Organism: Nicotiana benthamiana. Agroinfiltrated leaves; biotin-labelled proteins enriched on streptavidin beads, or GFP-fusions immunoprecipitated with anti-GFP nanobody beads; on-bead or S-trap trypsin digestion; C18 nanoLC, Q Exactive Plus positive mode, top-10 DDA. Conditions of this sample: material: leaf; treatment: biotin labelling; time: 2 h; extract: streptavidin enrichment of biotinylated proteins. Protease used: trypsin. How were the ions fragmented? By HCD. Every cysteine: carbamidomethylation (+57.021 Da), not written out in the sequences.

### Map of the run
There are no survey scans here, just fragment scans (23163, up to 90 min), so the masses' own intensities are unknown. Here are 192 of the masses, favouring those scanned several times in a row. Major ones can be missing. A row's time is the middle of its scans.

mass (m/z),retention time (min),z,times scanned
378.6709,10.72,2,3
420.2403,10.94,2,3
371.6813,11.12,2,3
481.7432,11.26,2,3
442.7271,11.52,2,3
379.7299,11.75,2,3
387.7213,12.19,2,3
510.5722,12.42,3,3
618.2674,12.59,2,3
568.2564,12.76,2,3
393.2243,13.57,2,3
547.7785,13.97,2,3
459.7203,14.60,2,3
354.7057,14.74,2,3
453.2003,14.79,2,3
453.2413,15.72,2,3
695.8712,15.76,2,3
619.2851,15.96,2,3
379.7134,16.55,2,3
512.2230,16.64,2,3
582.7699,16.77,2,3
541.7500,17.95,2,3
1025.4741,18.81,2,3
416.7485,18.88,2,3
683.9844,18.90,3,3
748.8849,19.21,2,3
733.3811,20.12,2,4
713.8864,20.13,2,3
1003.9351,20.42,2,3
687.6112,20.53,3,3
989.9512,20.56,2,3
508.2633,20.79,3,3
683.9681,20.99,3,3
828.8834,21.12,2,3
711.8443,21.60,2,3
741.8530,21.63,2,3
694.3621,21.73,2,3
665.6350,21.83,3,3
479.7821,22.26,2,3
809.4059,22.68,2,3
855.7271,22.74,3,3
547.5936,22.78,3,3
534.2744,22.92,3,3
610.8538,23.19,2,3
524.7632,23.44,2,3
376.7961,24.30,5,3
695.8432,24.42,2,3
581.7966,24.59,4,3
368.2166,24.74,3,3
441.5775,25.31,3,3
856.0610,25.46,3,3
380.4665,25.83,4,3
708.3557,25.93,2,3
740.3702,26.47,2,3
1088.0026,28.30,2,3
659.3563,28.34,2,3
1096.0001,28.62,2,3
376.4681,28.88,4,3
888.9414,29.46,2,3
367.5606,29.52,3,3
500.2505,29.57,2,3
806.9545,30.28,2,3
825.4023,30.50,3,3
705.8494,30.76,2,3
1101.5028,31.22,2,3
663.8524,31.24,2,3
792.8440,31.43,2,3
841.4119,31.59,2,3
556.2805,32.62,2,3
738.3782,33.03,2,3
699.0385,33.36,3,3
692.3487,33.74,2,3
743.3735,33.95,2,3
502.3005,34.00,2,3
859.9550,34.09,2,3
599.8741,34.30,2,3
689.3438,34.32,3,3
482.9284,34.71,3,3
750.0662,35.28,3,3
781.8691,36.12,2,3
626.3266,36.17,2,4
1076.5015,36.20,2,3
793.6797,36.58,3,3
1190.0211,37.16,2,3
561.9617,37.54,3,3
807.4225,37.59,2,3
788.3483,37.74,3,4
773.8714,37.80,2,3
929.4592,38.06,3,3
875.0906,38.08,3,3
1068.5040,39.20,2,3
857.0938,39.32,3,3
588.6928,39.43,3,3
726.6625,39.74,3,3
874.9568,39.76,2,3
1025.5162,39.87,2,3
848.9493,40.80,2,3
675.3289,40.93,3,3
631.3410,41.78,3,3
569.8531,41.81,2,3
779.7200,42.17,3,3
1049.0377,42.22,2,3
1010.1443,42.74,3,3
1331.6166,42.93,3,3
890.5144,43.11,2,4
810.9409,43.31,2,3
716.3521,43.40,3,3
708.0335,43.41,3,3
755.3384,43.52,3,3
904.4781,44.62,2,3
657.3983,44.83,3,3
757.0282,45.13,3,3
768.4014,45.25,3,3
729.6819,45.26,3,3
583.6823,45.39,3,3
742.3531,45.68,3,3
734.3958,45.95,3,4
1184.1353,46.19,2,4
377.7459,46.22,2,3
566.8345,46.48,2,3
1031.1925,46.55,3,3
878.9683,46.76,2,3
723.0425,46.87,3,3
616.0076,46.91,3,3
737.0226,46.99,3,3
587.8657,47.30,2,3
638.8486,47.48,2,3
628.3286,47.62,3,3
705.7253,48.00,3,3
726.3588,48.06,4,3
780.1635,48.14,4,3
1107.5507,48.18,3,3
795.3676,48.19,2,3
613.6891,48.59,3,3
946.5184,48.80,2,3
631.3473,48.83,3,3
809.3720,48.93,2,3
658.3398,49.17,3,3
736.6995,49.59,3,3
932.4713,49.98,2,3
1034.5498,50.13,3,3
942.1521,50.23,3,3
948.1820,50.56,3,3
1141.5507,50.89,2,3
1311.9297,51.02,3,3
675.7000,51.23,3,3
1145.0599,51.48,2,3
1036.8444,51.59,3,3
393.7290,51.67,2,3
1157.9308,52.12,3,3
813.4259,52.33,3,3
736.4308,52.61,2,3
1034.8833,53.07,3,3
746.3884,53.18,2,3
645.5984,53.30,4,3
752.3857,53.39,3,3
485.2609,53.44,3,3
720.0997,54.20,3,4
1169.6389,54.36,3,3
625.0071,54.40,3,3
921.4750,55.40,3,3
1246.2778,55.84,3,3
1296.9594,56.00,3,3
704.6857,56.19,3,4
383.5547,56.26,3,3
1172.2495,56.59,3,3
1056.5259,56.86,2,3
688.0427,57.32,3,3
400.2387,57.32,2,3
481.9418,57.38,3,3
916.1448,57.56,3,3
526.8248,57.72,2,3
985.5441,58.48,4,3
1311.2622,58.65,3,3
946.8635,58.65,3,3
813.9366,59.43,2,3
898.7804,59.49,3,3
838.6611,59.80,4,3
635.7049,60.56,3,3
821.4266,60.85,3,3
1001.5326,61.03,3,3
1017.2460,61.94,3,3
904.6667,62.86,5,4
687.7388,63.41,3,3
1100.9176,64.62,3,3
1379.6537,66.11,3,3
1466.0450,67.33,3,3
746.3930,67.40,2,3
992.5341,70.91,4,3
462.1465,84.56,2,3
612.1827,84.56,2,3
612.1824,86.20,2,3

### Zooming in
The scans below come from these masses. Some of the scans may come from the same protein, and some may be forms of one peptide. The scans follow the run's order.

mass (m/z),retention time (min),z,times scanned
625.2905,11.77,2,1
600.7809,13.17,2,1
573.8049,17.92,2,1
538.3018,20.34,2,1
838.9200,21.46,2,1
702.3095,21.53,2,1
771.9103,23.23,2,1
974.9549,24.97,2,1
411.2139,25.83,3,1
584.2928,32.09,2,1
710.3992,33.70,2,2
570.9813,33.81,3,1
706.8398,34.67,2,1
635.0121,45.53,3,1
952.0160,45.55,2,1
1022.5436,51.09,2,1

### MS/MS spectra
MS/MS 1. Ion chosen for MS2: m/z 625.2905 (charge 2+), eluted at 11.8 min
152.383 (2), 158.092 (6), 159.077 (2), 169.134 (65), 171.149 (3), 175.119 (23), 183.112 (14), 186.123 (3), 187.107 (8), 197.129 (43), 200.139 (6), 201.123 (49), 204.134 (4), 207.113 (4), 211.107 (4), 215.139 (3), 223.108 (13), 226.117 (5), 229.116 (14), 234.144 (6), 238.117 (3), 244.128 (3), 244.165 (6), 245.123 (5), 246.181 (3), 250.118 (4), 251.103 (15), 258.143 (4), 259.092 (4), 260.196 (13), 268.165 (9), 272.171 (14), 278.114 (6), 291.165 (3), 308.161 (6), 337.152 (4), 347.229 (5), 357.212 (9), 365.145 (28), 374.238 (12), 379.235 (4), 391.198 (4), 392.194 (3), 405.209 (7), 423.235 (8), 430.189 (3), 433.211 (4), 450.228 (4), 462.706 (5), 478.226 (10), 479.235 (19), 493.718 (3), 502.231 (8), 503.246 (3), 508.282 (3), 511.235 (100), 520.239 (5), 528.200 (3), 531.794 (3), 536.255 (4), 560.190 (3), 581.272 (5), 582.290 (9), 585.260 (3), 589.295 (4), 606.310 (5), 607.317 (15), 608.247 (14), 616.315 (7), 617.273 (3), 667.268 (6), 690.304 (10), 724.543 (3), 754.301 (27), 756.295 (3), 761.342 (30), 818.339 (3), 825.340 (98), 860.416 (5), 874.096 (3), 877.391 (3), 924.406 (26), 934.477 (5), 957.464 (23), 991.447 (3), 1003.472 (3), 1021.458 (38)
Fragment assignments:
- 204.134: y2
- 291.165: y3
- 405.209: y4
- 520.239: y5
- 667.268: y6
- 754.301: y7
- 825.340: y8
- 924.406: y9
- 462.706: y9(2+)
- 1021.458: y10
- 511.235: y10(2+)
- 229.116: b2
- 186.123: y2-18
- 187.107: y2-17
- 502.231: y5-18
- 690.304: y7-64
- 761.342: y8-64
- 957.464: y10-64
- 479.235: y10-64(2+)
- 211.107: b2-18
- 308.161: b3-18
- 201.123: a2
- 159.077: AS internal
- 169.134: VP-28 internal
- 197.129: VP internal
- 258.143: VAS internal
- 268.165: PVA internal
Proposed peptides:
  EVPVASM(+15.99)DNSGK	0.99

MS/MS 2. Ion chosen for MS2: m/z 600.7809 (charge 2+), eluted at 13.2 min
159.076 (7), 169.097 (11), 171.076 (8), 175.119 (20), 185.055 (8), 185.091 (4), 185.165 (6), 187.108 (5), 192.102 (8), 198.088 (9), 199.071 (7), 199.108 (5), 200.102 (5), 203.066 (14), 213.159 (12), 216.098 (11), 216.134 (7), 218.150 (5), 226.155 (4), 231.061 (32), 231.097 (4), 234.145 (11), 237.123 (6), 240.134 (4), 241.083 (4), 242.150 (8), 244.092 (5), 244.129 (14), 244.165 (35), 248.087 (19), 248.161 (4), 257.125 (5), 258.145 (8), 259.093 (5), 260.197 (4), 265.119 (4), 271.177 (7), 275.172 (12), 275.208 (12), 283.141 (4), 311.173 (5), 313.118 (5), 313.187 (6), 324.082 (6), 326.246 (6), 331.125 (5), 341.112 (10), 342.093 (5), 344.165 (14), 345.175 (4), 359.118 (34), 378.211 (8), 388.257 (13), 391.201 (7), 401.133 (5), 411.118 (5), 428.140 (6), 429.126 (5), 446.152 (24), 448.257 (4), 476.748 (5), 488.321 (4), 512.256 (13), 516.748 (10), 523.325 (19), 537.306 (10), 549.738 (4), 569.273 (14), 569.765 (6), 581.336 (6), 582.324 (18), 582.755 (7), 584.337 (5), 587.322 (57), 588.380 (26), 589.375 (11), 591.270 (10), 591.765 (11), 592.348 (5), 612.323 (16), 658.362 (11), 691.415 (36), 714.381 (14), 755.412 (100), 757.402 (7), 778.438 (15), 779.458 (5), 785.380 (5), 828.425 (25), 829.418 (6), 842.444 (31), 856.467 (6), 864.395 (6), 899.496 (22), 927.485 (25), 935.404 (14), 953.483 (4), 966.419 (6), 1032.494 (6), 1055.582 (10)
Fragment assignments:
- 244.165: y2
- 391.201: y3
- 587.322: y5
- 658.362: y6
- 755.412: y7
- 378.211: y7(2+)
- 842.444: y8
- 231.061: b2
- 359.118: b3
- 446.152: b4
- 226.155: y2-18
- 523.325: y5-64
- 691.415: y7-64
- 953.483: y9-17
- 476.748: y9-18(2+)
- 341.112: b3-18
- 342.093: b3-17
- 428.140: b4-18
- 429.126: b4-17
- 203.066: a2
- 331.125: a3
- 344.165: PVM(+15.99) internal
- 512.256: PAPVM(+15.99) internal
Proposed peptides:
  DDQSPAPVM(+15.99)PK	0.99

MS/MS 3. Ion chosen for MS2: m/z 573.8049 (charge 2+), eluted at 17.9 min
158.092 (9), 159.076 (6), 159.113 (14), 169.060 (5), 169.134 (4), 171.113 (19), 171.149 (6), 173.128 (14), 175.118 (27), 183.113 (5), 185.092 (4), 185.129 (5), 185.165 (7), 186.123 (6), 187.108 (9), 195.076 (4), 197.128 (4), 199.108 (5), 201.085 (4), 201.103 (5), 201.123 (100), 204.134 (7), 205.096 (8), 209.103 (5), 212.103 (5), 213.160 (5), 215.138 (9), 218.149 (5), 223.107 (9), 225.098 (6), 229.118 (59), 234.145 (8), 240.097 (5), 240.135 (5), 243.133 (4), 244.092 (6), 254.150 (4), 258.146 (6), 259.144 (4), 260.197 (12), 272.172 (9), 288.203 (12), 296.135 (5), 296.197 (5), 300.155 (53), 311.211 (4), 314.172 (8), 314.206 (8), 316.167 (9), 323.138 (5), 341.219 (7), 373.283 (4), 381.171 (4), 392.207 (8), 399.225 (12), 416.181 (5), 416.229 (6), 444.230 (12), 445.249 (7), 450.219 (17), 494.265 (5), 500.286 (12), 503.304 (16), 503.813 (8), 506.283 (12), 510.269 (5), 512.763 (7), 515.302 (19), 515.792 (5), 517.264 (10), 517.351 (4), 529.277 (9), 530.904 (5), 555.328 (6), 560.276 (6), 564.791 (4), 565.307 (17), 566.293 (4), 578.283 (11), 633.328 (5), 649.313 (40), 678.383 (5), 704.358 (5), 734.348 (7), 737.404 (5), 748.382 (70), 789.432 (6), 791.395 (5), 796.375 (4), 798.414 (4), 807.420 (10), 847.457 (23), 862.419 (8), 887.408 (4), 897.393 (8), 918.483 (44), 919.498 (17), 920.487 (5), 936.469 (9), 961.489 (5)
Fragment assignments:
- 234.145: y2
- 450.219: y4
- 578.283: y5
- 649.313: y6
- 748.382: y7
- 847.457: y8
- 918.483: y9
- 229.118: b2
- 300.155: b3
- 399.225: b4
- 201.123: a2
- 564.791: precursor-18(2+)
- 171.113: AV internal
- 185.129: IA internal
- 341.219: AVVA internal
Proposed peptides:
  DIAVVAQSESK	0.99

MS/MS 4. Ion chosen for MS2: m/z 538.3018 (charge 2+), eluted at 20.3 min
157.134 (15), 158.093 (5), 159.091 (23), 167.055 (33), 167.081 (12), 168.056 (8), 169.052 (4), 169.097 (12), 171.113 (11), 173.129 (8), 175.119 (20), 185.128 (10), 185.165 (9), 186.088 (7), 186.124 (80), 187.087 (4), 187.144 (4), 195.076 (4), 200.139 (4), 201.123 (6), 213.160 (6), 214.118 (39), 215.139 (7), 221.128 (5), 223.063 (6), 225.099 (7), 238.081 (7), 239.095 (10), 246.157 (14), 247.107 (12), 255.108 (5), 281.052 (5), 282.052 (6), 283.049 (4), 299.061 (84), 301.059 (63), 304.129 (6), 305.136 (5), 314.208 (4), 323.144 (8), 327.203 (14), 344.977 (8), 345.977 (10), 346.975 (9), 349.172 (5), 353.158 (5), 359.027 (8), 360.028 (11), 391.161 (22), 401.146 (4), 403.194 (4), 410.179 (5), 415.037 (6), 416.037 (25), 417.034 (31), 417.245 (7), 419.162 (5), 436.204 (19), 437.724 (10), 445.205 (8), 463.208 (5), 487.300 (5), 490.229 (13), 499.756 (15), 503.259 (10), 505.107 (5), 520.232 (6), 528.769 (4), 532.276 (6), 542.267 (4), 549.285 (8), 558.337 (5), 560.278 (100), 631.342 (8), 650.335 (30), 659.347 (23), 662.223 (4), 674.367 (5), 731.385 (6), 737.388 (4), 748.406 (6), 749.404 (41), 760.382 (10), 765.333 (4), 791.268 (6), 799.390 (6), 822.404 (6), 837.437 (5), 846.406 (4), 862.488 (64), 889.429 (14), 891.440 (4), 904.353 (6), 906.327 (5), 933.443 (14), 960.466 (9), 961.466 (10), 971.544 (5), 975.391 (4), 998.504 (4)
Fragment assignments:
- 349.172: y3
- 436.204: y4
- 549.285: y5
- 650.335: y6
- 749.404: y7
- 862.488: y8
- 214.118: b2
- 327.203: b3
- 186.124: a2
- 314.208: IVT internal
Proposed peptides:
  NVIVTISSDK	0.90
Probable second peptide in the scan: LAEEVDLER, 2+, precursor 537.28. Ions: y1 175.119, b2 185.128, y3 417.245, y4 532.276, y5 631.342, y6 760.382, y7 889.429, y8 960.466

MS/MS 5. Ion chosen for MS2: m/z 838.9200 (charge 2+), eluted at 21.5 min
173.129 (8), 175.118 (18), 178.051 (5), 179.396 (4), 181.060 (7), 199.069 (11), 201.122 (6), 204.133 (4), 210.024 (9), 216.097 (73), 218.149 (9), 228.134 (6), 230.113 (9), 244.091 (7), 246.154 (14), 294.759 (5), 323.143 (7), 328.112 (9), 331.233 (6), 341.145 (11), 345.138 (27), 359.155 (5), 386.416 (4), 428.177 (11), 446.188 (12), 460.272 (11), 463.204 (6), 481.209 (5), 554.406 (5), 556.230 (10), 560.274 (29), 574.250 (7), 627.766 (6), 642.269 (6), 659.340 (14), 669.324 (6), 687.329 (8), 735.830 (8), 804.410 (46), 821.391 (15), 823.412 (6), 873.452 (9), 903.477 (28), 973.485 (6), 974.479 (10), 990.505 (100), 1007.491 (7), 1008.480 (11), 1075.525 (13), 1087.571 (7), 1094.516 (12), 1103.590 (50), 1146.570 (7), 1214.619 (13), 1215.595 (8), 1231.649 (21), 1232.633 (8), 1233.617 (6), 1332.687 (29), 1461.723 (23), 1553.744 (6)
Fragment assignments:
- 218.149: y2
- 331.233: y3
- 460.272: y4
- 804.410: y7
- 903.477: y8
- 990.505: y9
- 1103.590: y10
- 1231.649: y11
- 1332.687: y12
- 1461.723: y13
- 216.097: b2
- 345.138: b3
- 446.188: b4
- 574.250: b5
- 687.329: b6
- 201.122: y2-17
- 973.485: y9-17
- 1214.619: y11-17
- 199.069: b2-17
- 328.112: b3-17
- 428.177: b4-18
- 556.230: b5-18
- 669.324: b6-18
- 230.113: TQ internal
- 341.145: QET-18 internal
- 359.155: QET internal
Proposed peptides:
  SQETQLSVSQEELAK	0.99

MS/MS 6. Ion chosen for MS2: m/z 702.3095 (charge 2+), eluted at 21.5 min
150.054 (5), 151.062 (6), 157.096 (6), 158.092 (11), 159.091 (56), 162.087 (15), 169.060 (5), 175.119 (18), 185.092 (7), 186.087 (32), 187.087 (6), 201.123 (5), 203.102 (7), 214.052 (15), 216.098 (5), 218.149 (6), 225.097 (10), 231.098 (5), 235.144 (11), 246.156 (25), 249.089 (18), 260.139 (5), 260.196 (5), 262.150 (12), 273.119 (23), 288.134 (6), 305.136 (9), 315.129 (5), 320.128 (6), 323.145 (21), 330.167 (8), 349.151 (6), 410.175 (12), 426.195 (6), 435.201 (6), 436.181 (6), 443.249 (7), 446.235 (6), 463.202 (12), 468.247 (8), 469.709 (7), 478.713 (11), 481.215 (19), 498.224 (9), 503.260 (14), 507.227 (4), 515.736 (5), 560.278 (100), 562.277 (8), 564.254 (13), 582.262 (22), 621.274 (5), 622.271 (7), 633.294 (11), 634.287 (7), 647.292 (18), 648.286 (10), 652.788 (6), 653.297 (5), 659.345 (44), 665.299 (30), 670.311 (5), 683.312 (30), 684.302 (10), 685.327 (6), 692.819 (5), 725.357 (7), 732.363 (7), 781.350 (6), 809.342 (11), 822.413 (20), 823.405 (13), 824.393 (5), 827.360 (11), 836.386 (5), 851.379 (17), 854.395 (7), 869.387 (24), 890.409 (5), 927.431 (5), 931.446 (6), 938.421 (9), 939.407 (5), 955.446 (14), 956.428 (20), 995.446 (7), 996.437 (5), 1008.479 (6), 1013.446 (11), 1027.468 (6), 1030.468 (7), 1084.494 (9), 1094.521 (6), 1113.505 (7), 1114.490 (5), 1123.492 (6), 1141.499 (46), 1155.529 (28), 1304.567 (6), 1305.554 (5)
Fragment assignments:
- 218.149: y2
- 468.247: y4
- 725.357: y6
- 854.395: y7
- 955.446: y8
- 1084.494: y9
- 1155.529: y10
- 249.089: b2
- 320.128: b3
- 201.123: y2-17
- 836.386: y7-18
- 938.421: y8-17
- 469.709: y8-17(2+)
- 185.092: b2-64
- 670.311: precursor-64(2+)
- 159.091: W immonium
Proposed peptides:
  TM(+15.99)AETEAWSYAK	0.99

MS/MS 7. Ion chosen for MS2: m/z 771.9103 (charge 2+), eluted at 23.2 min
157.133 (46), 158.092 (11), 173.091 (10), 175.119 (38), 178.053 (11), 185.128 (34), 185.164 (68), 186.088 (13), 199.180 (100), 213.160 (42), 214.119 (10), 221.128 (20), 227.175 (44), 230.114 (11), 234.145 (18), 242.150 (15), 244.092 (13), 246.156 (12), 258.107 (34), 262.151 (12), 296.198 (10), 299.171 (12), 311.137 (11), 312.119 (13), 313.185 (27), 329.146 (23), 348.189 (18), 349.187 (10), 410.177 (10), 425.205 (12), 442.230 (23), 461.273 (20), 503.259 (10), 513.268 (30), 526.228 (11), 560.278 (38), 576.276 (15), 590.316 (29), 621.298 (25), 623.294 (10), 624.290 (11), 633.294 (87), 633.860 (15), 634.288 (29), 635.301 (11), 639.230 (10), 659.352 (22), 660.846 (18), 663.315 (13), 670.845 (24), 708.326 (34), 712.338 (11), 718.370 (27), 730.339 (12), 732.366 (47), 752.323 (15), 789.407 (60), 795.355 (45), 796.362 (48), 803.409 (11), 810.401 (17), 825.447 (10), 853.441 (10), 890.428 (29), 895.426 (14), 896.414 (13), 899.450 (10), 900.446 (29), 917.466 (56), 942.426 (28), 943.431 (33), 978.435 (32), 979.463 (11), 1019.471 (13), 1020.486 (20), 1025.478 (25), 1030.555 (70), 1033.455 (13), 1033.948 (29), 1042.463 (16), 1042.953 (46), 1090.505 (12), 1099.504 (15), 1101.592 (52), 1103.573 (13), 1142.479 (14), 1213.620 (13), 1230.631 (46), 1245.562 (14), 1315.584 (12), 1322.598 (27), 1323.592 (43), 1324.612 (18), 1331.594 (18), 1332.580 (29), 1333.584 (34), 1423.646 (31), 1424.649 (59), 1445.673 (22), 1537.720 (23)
Fragment assignments:
- 234.145: y2
- 348.189: y3
- 461.273: y4
- 590.316: y5
- 718.370: y6
- 789.407: y7
- 917.466: y8
- 1030.555: y9
- 1101.592: y10
- 1230.631: y11
- 185.128: b2
- 313.185: b3
- 442.230: b4
- 513.268: b5
- 825.447: b8
- 899.450: y8-18
- 900.446: y8-17
- 1213.620: y11-17
- 670.845: y12-18(2+)
- 425.205: b4-17
- 157.133: a2
- 311.137: QEA-18 internal
- 329.146: QEA internal
Proposed peptides:
  ALQEALQAQELNSK	0.99
Probable second peptide in the scan: LLEGEDAHLSSSQFSSGSQSSR, 3+, precursor 770.35. Ions: y1 175.119, b2 227.175, y2 262.151, y6 621.298, y7 708.326, y8 795.355, y9 942.426

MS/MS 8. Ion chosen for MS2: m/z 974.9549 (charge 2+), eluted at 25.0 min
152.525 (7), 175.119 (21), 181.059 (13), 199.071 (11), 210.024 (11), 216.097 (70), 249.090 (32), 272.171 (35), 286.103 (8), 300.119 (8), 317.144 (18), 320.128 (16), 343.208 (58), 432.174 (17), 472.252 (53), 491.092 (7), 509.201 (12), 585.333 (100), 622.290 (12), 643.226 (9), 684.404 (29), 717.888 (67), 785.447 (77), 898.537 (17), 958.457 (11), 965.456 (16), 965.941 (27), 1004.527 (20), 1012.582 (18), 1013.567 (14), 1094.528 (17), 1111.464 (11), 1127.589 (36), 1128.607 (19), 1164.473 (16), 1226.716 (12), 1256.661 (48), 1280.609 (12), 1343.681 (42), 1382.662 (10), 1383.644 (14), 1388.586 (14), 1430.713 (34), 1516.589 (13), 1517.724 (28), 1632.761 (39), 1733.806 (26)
Fragment assignments:
- 175.119: y1
- 272.171: y2
- 343.208: y3
- 472.252: y4
- 585.333: y5
- 684.404: y6
- 785.447: y7
- 898.537: y8
- 1012.582: y9
- 1127.589: y10
- 1256.661: y11
- 1343.681: y12
- 1430.713: y13
- 1517.724: y14
- 1632.761: y15
- 1733.806: y16
- 216.097: b2
- 317.144: b3
- 432.174: b4
- 1164.473: b11
- 199.071: b2-17
- 300.119: b3-17
- 965.941: precursor-18(2+)
Proposed peptides:
  SQTDSSSEDNITVIEAPR	0.99

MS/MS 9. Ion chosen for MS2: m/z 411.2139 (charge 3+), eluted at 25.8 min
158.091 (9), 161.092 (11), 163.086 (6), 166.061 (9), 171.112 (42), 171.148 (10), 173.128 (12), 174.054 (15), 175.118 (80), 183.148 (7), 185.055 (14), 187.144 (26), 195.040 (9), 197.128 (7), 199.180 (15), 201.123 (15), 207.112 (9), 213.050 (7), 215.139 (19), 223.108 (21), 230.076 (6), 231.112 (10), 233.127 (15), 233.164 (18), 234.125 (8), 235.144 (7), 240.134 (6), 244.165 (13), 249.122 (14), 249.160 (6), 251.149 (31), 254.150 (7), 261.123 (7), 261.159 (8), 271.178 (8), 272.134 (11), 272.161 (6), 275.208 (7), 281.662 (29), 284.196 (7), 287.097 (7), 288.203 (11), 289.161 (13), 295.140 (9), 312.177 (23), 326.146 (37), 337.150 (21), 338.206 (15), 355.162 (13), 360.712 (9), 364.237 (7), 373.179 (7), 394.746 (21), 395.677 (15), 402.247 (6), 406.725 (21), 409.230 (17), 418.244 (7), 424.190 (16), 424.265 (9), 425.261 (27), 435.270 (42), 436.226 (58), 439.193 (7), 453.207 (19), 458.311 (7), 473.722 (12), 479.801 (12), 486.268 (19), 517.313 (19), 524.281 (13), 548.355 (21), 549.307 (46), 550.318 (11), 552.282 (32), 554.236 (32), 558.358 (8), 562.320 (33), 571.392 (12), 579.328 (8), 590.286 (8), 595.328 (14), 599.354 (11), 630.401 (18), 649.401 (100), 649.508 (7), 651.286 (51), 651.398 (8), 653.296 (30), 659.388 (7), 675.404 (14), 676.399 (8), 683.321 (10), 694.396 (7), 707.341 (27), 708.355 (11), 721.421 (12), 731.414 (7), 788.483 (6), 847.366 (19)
Fragment assignments:
- 175.118: y1
- 289.161: y2
- 436.226: y3
- 549.307: y4
- 251.149: b2
- 453.207: b4
- 552.282: b5
- 683.321: b6
- 158.091: y1-17
- 272.134: y2-17
- 524.281: a5
Proposed peptides:
  IHSDVMLFNR	0.99

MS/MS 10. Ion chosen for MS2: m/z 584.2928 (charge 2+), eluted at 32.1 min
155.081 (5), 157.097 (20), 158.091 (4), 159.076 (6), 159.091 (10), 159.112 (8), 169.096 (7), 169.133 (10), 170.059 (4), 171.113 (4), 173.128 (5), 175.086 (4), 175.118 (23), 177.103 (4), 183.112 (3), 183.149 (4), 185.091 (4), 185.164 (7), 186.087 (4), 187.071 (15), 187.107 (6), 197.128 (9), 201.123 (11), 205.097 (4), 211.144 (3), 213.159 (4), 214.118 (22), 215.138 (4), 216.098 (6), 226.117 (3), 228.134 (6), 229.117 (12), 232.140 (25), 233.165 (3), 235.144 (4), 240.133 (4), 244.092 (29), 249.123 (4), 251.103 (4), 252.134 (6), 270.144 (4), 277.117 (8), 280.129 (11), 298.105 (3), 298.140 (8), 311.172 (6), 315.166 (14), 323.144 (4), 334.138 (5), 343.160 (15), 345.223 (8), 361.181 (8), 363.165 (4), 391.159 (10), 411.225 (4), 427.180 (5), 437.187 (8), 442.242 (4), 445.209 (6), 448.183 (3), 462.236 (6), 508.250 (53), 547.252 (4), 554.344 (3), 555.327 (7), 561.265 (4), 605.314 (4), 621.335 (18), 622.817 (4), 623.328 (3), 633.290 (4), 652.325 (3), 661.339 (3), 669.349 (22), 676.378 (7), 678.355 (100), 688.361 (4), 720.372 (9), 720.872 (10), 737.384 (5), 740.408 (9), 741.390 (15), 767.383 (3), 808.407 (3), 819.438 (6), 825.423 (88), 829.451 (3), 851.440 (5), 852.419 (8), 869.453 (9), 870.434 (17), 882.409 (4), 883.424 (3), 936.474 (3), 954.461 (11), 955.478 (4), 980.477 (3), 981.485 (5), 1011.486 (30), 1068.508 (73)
Fragment assignments:
- 175.118: y1
- 232.140: y2
- 361.181: y3
- 508.250: y4
- 621.335: y5
- 311.172: y5(2+)
- 678.355: y6
- 825.423: y7
- 954.461: y8
- 1011.486: y9
- 1068.508: y10
- 157.097: b2
- 214.118: b3
- 343.160: b4
- 547.252: b6
- 158.091: y1-17
- 315.166: a4
- 159.076: GE-28 internal
- 171.113: GI internal
- 177.103: FG-28 internal
- 187.071: GE internal
- 205.097: FG internal
- 244.092: GGE internal
- 249.123: EF-28 internal
- 277.117: EF internal
- 334.138: GEF internal
- 391.159: GGEF internal
Proposed peptides:
  VGGEFGIFEGR	0.99

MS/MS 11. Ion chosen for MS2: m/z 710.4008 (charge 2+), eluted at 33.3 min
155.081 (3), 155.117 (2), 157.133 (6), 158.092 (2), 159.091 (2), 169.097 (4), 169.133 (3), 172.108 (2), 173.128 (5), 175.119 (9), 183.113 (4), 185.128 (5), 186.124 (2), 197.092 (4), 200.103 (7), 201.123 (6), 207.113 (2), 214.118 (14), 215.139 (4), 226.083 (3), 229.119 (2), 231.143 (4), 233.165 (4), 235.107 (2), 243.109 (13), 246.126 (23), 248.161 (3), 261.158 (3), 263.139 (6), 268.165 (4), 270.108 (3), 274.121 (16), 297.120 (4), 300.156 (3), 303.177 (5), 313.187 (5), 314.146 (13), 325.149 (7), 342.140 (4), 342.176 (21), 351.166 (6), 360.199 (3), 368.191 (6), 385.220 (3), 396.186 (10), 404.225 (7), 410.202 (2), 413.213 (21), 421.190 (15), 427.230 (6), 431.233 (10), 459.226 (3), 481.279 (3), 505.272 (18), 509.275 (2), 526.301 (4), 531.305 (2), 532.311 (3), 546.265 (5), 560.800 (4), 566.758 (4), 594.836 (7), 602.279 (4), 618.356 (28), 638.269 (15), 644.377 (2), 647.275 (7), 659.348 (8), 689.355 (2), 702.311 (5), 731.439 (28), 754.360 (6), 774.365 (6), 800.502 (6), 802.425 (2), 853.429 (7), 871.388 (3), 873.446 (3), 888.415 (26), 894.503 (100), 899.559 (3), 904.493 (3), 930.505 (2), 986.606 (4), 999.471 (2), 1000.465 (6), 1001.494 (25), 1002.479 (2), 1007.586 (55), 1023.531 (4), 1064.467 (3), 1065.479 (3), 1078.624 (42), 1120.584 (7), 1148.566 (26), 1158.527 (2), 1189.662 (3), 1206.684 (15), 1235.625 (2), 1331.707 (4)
Fragment assignments:
- 175.119: y1
- 303.177: y3
- 404.225: y4
- 505.272: y5
- 618.356: y6
- 731.439: y7
- 894.503: y8
- 1007.586: y9
- 1078.624: y10
- 1206.684: y11
- 214.118: b2
- 342.176: b3
- 413.213: b4
- 526.301: b5
- 689.355: b6
- 158.092: y1-17
- 531.305: y10-17(2+)
- 1189.662: y11-17
- 594.836: y11-18(2+)
- 197.092: b2-17
- 325.149: b3-17
- 396.186: b4-17
- 509.275: b5-17
- 186.124: a2
- 385.220: a4
- 157.133: AI-28 internal
- 172.108: QA-28 internal
- 185.128: AI internal
- 200.103: QA internal
- 215.139: LT internal
- 243.109: NQ internal
- 313.187: QAI internal
- 314.146: NQA internal
- 427.230: NQAI internal
Proposed peptides:
  VNQAIYLLTTGAR	0.99

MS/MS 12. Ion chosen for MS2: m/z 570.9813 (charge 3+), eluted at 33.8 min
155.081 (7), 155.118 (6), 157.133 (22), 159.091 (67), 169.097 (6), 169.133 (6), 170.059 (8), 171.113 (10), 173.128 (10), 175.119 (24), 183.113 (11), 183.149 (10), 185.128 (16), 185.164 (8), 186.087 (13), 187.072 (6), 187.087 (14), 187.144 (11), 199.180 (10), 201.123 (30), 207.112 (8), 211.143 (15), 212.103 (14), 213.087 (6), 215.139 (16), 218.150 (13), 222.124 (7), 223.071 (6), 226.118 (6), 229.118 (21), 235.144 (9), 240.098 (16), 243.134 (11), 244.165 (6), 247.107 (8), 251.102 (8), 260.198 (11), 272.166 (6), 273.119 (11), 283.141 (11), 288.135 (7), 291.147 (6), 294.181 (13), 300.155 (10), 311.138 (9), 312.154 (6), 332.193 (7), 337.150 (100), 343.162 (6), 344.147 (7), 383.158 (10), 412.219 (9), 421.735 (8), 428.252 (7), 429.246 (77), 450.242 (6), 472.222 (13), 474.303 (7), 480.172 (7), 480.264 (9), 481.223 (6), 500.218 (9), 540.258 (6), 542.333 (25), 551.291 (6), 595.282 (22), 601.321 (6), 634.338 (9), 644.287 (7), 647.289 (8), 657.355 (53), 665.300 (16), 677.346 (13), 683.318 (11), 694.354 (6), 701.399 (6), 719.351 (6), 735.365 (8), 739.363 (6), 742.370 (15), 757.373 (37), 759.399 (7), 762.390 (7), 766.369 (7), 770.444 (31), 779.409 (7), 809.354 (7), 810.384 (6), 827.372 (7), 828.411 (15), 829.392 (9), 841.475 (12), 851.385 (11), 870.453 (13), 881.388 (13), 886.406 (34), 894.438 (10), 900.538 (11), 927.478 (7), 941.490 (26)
Fragment assignments:
- 218.150: y2
- 332.193: y3
- 429.246: y4
- 542.333: y5
- 657.355: y6
- 770.444: y7
- 841.475: y8
- 735.365: y14(2+)
- 757.373: b7
- 870.453: b8
- 941.490: b9
- 201.123: y2-17
- 412.219: y4-17
- 739.363: b7-18
- 283.141: PNA internal
- 300.155: DLA internal
- 344.147: LDD internal
Proposed peptides:
  IKDGLDDLALDIPNAK	0.99

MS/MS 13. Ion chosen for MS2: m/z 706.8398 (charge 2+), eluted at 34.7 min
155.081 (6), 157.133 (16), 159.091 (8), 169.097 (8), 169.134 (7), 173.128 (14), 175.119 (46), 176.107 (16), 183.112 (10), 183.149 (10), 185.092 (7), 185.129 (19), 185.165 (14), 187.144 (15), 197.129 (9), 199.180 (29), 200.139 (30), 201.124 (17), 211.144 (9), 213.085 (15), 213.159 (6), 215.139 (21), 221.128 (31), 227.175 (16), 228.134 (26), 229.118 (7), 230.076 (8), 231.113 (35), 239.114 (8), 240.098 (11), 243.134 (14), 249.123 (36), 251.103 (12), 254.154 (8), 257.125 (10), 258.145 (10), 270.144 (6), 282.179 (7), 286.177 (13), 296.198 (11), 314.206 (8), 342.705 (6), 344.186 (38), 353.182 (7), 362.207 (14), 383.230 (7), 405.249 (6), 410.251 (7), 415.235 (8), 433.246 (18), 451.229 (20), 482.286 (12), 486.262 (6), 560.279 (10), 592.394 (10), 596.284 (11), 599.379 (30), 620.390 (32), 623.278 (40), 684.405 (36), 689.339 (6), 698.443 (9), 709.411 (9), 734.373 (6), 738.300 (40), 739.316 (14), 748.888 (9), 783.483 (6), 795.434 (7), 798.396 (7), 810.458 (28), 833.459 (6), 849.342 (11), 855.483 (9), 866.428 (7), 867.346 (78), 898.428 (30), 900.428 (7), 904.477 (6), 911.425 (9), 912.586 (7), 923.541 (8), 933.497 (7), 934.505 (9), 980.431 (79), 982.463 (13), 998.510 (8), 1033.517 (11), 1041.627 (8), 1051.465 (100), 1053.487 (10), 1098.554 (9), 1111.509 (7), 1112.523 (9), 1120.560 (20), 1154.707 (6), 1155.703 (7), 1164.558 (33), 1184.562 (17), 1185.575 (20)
Fragment assignments:
- 175.119: y1
- 451.229: y3
- 623.278: y5
- 738.300: y6
- 867.346: y7
- 980.431: y8
- 1051.465: y9
- 1164.558: y10
- 249.123: b2
- 362.207: b3
- 433.246: b4
- 849.342: y7-18
- 231.113: b2-18
- 415.235: b4-18
- 221.128: a2
- 405.249: a4
- 286.177: TIA internal
Proposed peptides:
  FTIALEDGDFER	0.99

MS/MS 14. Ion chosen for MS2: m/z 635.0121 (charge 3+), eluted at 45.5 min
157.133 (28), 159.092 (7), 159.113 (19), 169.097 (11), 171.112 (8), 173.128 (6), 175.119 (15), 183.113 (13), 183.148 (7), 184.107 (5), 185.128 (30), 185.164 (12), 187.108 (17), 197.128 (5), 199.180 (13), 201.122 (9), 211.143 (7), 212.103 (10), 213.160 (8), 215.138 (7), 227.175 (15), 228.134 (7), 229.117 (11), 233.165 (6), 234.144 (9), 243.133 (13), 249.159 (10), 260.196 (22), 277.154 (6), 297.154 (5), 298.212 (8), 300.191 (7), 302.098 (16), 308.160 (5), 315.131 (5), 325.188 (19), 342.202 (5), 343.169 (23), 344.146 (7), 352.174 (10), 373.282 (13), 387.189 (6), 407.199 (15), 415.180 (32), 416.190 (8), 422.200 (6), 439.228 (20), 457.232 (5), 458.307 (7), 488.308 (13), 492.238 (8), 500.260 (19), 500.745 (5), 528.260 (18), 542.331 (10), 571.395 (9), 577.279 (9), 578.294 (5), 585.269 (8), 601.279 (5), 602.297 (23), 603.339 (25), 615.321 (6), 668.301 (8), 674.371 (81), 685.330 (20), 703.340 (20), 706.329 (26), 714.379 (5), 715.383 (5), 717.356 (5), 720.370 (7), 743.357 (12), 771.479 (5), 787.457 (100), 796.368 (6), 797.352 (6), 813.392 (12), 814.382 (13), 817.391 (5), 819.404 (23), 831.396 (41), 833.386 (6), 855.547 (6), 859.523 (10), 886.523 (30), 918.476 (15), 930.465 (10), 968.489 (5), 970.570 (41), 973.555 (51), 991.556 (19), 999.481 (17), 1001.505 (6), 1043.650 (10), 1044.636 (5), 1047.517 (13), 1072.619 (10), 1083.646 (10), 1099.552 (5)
Fragment assignments:
- 260.196: y2
- 373.282: y3
- 488.308: y4
- 603.339: y5
- 674.371: y6
- 787.457: y7
- 886.523: y8
- 973.555: y9
- 1072.619: y10
- 212.103: b2
- 325.188: b3
- 439.228: b4
- 602.297: b5
- 703.340: b6
- 831.396: b7
- 930.465: b8
- 308.160: b3-17
- 422.200: b4-17
- 585.269: b5-17
- 685.330: b6-18
- 813.392: b7-18
- 814.382: b7-17
- 999.481: b9-18
- 1099.552: b10-17
- 184.107: a2
- 157.133: IA-28 internal
- 159.113: VS-28 internal
- 169.097: VS-18 internal
- 183.148: PL-28 internal
- 185.128: IA internal
- 185.164: VI-28 internal
- 187.108: VS internal
- 199.180: IL-28 internal
- 201.122: DI-28 internal
- 211.143: PL internal
- 213.160: VI internal
- 227.175: IL internal
- 228.134: LN internal
- 229.117: DI internal
- 300.191: SVI internal
- 302.098: ADD internal
- 342.202: DIL internal
- 344.146: DDI internal
- 415.180: IADD internal
- 457.232: DDIL internal
- 717.356: PLNYTQ internal
Proposed peptides:
  NPLNYTQVSVIADDILK	0.99

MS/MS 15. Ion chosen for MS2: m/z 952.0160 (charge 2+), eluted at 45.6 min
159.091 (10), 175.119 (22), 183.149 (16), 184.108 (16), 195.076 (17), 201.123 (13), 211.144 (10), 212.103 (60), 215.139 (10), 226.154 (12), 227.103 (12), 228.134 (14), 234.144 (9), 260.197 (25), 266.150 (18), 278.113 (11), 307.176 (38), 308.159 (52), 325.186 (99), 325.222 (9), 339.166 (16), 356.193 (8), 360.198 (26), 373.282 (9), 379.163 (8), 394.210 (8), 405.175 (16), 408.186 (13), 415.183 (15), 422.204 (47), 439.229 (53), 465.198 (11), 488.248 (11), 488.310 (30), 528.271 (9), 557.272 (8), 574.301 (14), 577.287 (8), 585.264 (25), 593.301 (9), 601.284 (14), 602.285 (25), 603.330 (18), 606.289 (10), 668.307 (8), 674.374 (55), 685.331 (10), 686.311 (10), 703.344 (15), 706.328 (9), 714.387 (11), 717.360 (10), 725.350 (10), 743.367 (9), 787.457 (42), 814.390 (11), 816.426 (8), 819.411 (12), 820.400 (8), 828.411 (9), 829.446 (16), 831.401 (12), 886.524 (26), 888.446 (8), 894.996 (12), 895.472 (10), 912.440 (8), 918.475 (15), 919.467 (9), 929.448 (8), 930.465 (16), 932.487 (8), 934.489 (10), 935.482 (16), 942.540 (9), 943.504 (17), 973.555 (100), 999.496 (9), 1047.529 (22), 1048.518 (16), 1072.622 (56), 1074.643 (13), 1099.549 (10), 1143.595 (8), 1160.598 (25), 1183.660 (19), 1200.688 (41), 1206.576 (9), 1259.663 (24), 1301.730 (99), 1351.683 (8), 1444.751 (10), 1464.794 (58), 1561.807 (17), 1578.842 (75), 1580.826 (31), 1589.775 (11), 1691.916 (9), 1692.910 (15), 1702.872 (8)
Same neutral mass as scan 14, in a different charge state and at about the same time. Recurring here: that scan's y3, y4, y5, y6, y7, y8, y9 and y10.
Fragment assignments:
- 260.197: y2
- 373.282: y3
- 488.310: y4
- 603.330: y5
- 674.374: y6
- 787.457: y7
- 886.524: y8
- 973.555: y9
- 1072.622: y10
- 1200.688: y11
- 1301.730: y12
- 1464.794: y13
- 1578.842: y14
- 1691.916: y15
- 894.996: y16(2+)
- 212.103: b2
- 325.186: b3
- 439.229: b4
- 602.285: b5
- 703.344: b6
- 831.401: b7
- 930.465: b8
- 1183.660: y11-17
- 1561.807: y14-17
- 195.076: b2-17
- 307.176: b3-18
- 308.159: b3-17
- 422.204: b4-17
- 585.264: b5-17
- 685.331: b6-18
- 686.311: b6-17
- 999.496: b9-18
- 1099.549: b10-17
- 184.108: a2
- 574.301: a5
- 943.504: precursor-17(2+)
- 183.149: PL-28 internal
- 211.144: PL internal
- 228.134: LN internal
- 278.113: NY internal
- 379.163: NYT internal
- 415.183: IADD internal
- 488.248: PLNY internal
- 717.360: PLNYTQ internal
- 1692.910: y15 13C
Proposed peptides:
  NPLNYTQVSVIADDILK	0.99

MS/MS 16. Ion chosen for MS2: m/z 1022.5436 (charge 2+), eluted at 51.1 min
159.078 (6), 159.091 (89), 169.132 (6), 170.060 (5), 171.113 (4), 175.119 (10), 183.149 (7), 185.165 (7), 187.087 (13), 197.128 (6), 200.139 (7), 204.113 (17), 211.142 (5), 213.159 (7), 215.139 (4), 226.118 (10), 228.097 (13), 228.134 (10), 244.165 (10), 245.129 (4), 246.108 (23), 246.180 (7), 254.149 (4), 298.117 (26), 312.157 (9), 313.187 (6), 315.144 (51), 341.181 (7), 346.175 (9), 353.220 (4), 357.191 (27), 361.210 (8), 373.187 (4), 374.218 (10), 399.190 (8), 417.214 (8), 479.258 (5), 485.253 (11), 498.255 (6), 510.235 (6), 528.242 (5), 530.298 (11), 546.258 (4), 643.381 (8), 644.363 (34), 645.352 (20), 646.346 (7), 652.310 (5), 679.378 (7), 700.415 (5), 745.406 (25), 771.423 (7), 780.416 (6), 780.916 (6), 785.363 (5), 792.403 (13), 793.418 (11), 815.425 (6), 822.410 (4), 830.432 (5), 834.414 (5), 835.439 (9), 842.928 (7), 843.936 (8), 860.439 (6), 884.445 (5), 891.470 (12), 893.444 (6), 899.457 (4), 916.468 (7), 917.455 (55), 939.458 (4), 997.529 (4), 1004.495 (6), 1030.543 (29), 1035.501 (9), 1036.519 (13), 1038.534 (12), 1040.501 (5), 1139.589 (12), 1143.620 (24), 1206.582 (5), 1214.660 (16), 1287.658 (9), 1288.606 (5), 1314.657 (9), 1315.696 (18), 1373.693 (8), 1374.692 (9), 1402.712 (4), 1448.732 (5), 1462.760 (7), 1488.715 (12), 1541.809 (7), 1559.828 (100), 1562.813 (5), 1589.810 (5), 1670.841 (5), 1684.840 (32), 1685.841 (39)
Fragment assignments:
- 246.180: y2
- 361.210: y3
- 644.363: y6
- 745.406: y7
- 860.439: y8
- 917.455: y9
- 1030.543: y10
- 1143.620: y11
- 1214.660: y12
- 1315.696: y13
- 1462.760: y14
- 1559.828: y15
- 780.416: y15(2+)
- 171.113: b2
- 357.191: b3
- 485.253: b4
- 830.432: b7
- 899.457: y9-18
- 1541.809: y15-18
- 771.423: y15-18(2+)
- 1670.841: y16-17
- 835.439: y16-18(2+)
- 884.445: b8-17
- 997.529: b9-17
- 226.118: QP internal
- 245.129: PF internal
- 315.144: WQ internal
- 346.175: PFT internal
- 373.187: QPF internal
- 417.214: PFTA internal
- 498.255: PSVDV internal
- 530.298: PFTAL internal
- 643.381: PFTALL internal
- 159.091: W immonium
- 780.916: y15(2+) 13C
Proposed peptides:
  GLWQPFTALLGDTPSVDVK	0.99

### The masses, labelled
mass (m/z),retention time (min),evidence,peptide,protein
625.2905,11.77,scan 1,EVPVASM(+15.99)DNSGK,Coatomer subunit beta'-1 (A0AC58SQQ8)
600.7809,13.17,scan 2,DDQSPAPVM(+15.99)PK,"Magnesium protoporphyrin IX methyltransferase, chloroplastic (A0A1U7WG90)"
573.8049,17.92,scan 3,DIAVVAQSESK,a variant or close relative of Coatomer subunit beta'-1 (A0AC58SQQ8)
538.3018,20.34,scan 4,NVIVTISSDK,ATP synthase subunit gamma (A0A1U7VDR5)
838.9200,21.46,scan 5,SQETQLSVSQEELAK,"LOW QUALITY PROTEIN: myosin heavy chain, cardiac muscle isoform (A0A1U7YLK7)"
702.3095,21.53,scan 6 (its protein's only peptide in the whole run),TM(+15.99)AETEAWSYAK,Cinnamoyl-CoA reductase 2-like (A0A1U7X8G5) (rests on one peptide)
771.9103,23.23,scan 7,ALQEALQAQELNSK,"LOW QUALITY PROTEIN: myosin heavy chain, cardiac muscle isoform (A0A1U7YLK7)"
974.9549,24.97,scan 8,SQTDSSSEDNITVIEAPR,methionine S-methyltransferase (A0A1U7XZH9)
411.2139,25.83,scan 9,IHSDVMLFNR,40S ribosomal protein S5 (A0A1S4AYA1)
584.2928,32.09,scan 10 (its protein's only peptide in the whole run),VGGEFGIFEGR,Uncharacterized protein LOC104241754 (A0A1U7XZB8) (rests on one peptide)
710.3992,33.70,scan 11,VNQAIYLLTTGAR,40S ribosomal protein S5 (A0A1S4AYA1)
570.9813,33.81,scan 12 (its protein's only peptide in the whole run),IKDGLDDLALDIPNAK,Programmed cell death protein 4-like (A0A1U7XJL8) (rests on one peptide)
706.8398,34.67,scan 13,FTIALEDGDFER,methionine S-methyltransferase (A0A1U7XZH9)
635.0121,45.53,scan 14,NPLNYTQVSVIADDILK,ATP synthase subunit gamma (A0A1U7VDR5)
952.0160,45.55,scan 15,NPLNYTQVSVIADDILK,ATP synthase subunit gamma (A0A1U7VDR5)
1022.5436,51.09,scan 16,GLWQPFTALLGDTPSVDVK,ATP synthase subunit gamma (A0A1U7VDR5)

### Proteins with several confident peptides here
- Scans 1 and 3: 2 peptides of Coatomer subunit beta'-1 (LOC107788062, A0AC58SQQ8, Nicotiana tabacum) or of its close relatives.
- Scans 4, 14, 15 and 16: 3 peptides of ATP synthase subunit gamma (LOC104216179, A0A1U7VDR5, Nicotiana sylvestris). These scans cover residues 86-104, 106-115 and 174-190 of its 324 residues.
- Scans 5 and 7: 2 peptides of LOW QUALITY PROTEIN: myosin heavy chain, cardiac muscle isoform (LOC104250097, A0A1U7YLK7, Nicotiana sylvestris). These scans cover residues 167-180 and 383-397 of its 1315 residues.
- Scans 8 and 13: 2 peptides of methionine S-methyltransferase (LOC104242875, A0A1U7XZH9, Nicotiana sylvestris). These scans cover residues 499-516 and 1058-1069 of its 1083 residues.
- Scans 9 and 11: 2 peptides of 40S ribosomal protein S5 (LOC107802477, A0A1S4AYA1, Nicotiana tabacum). These scans cover residues 18-27 and 153-165 of its 210 residues.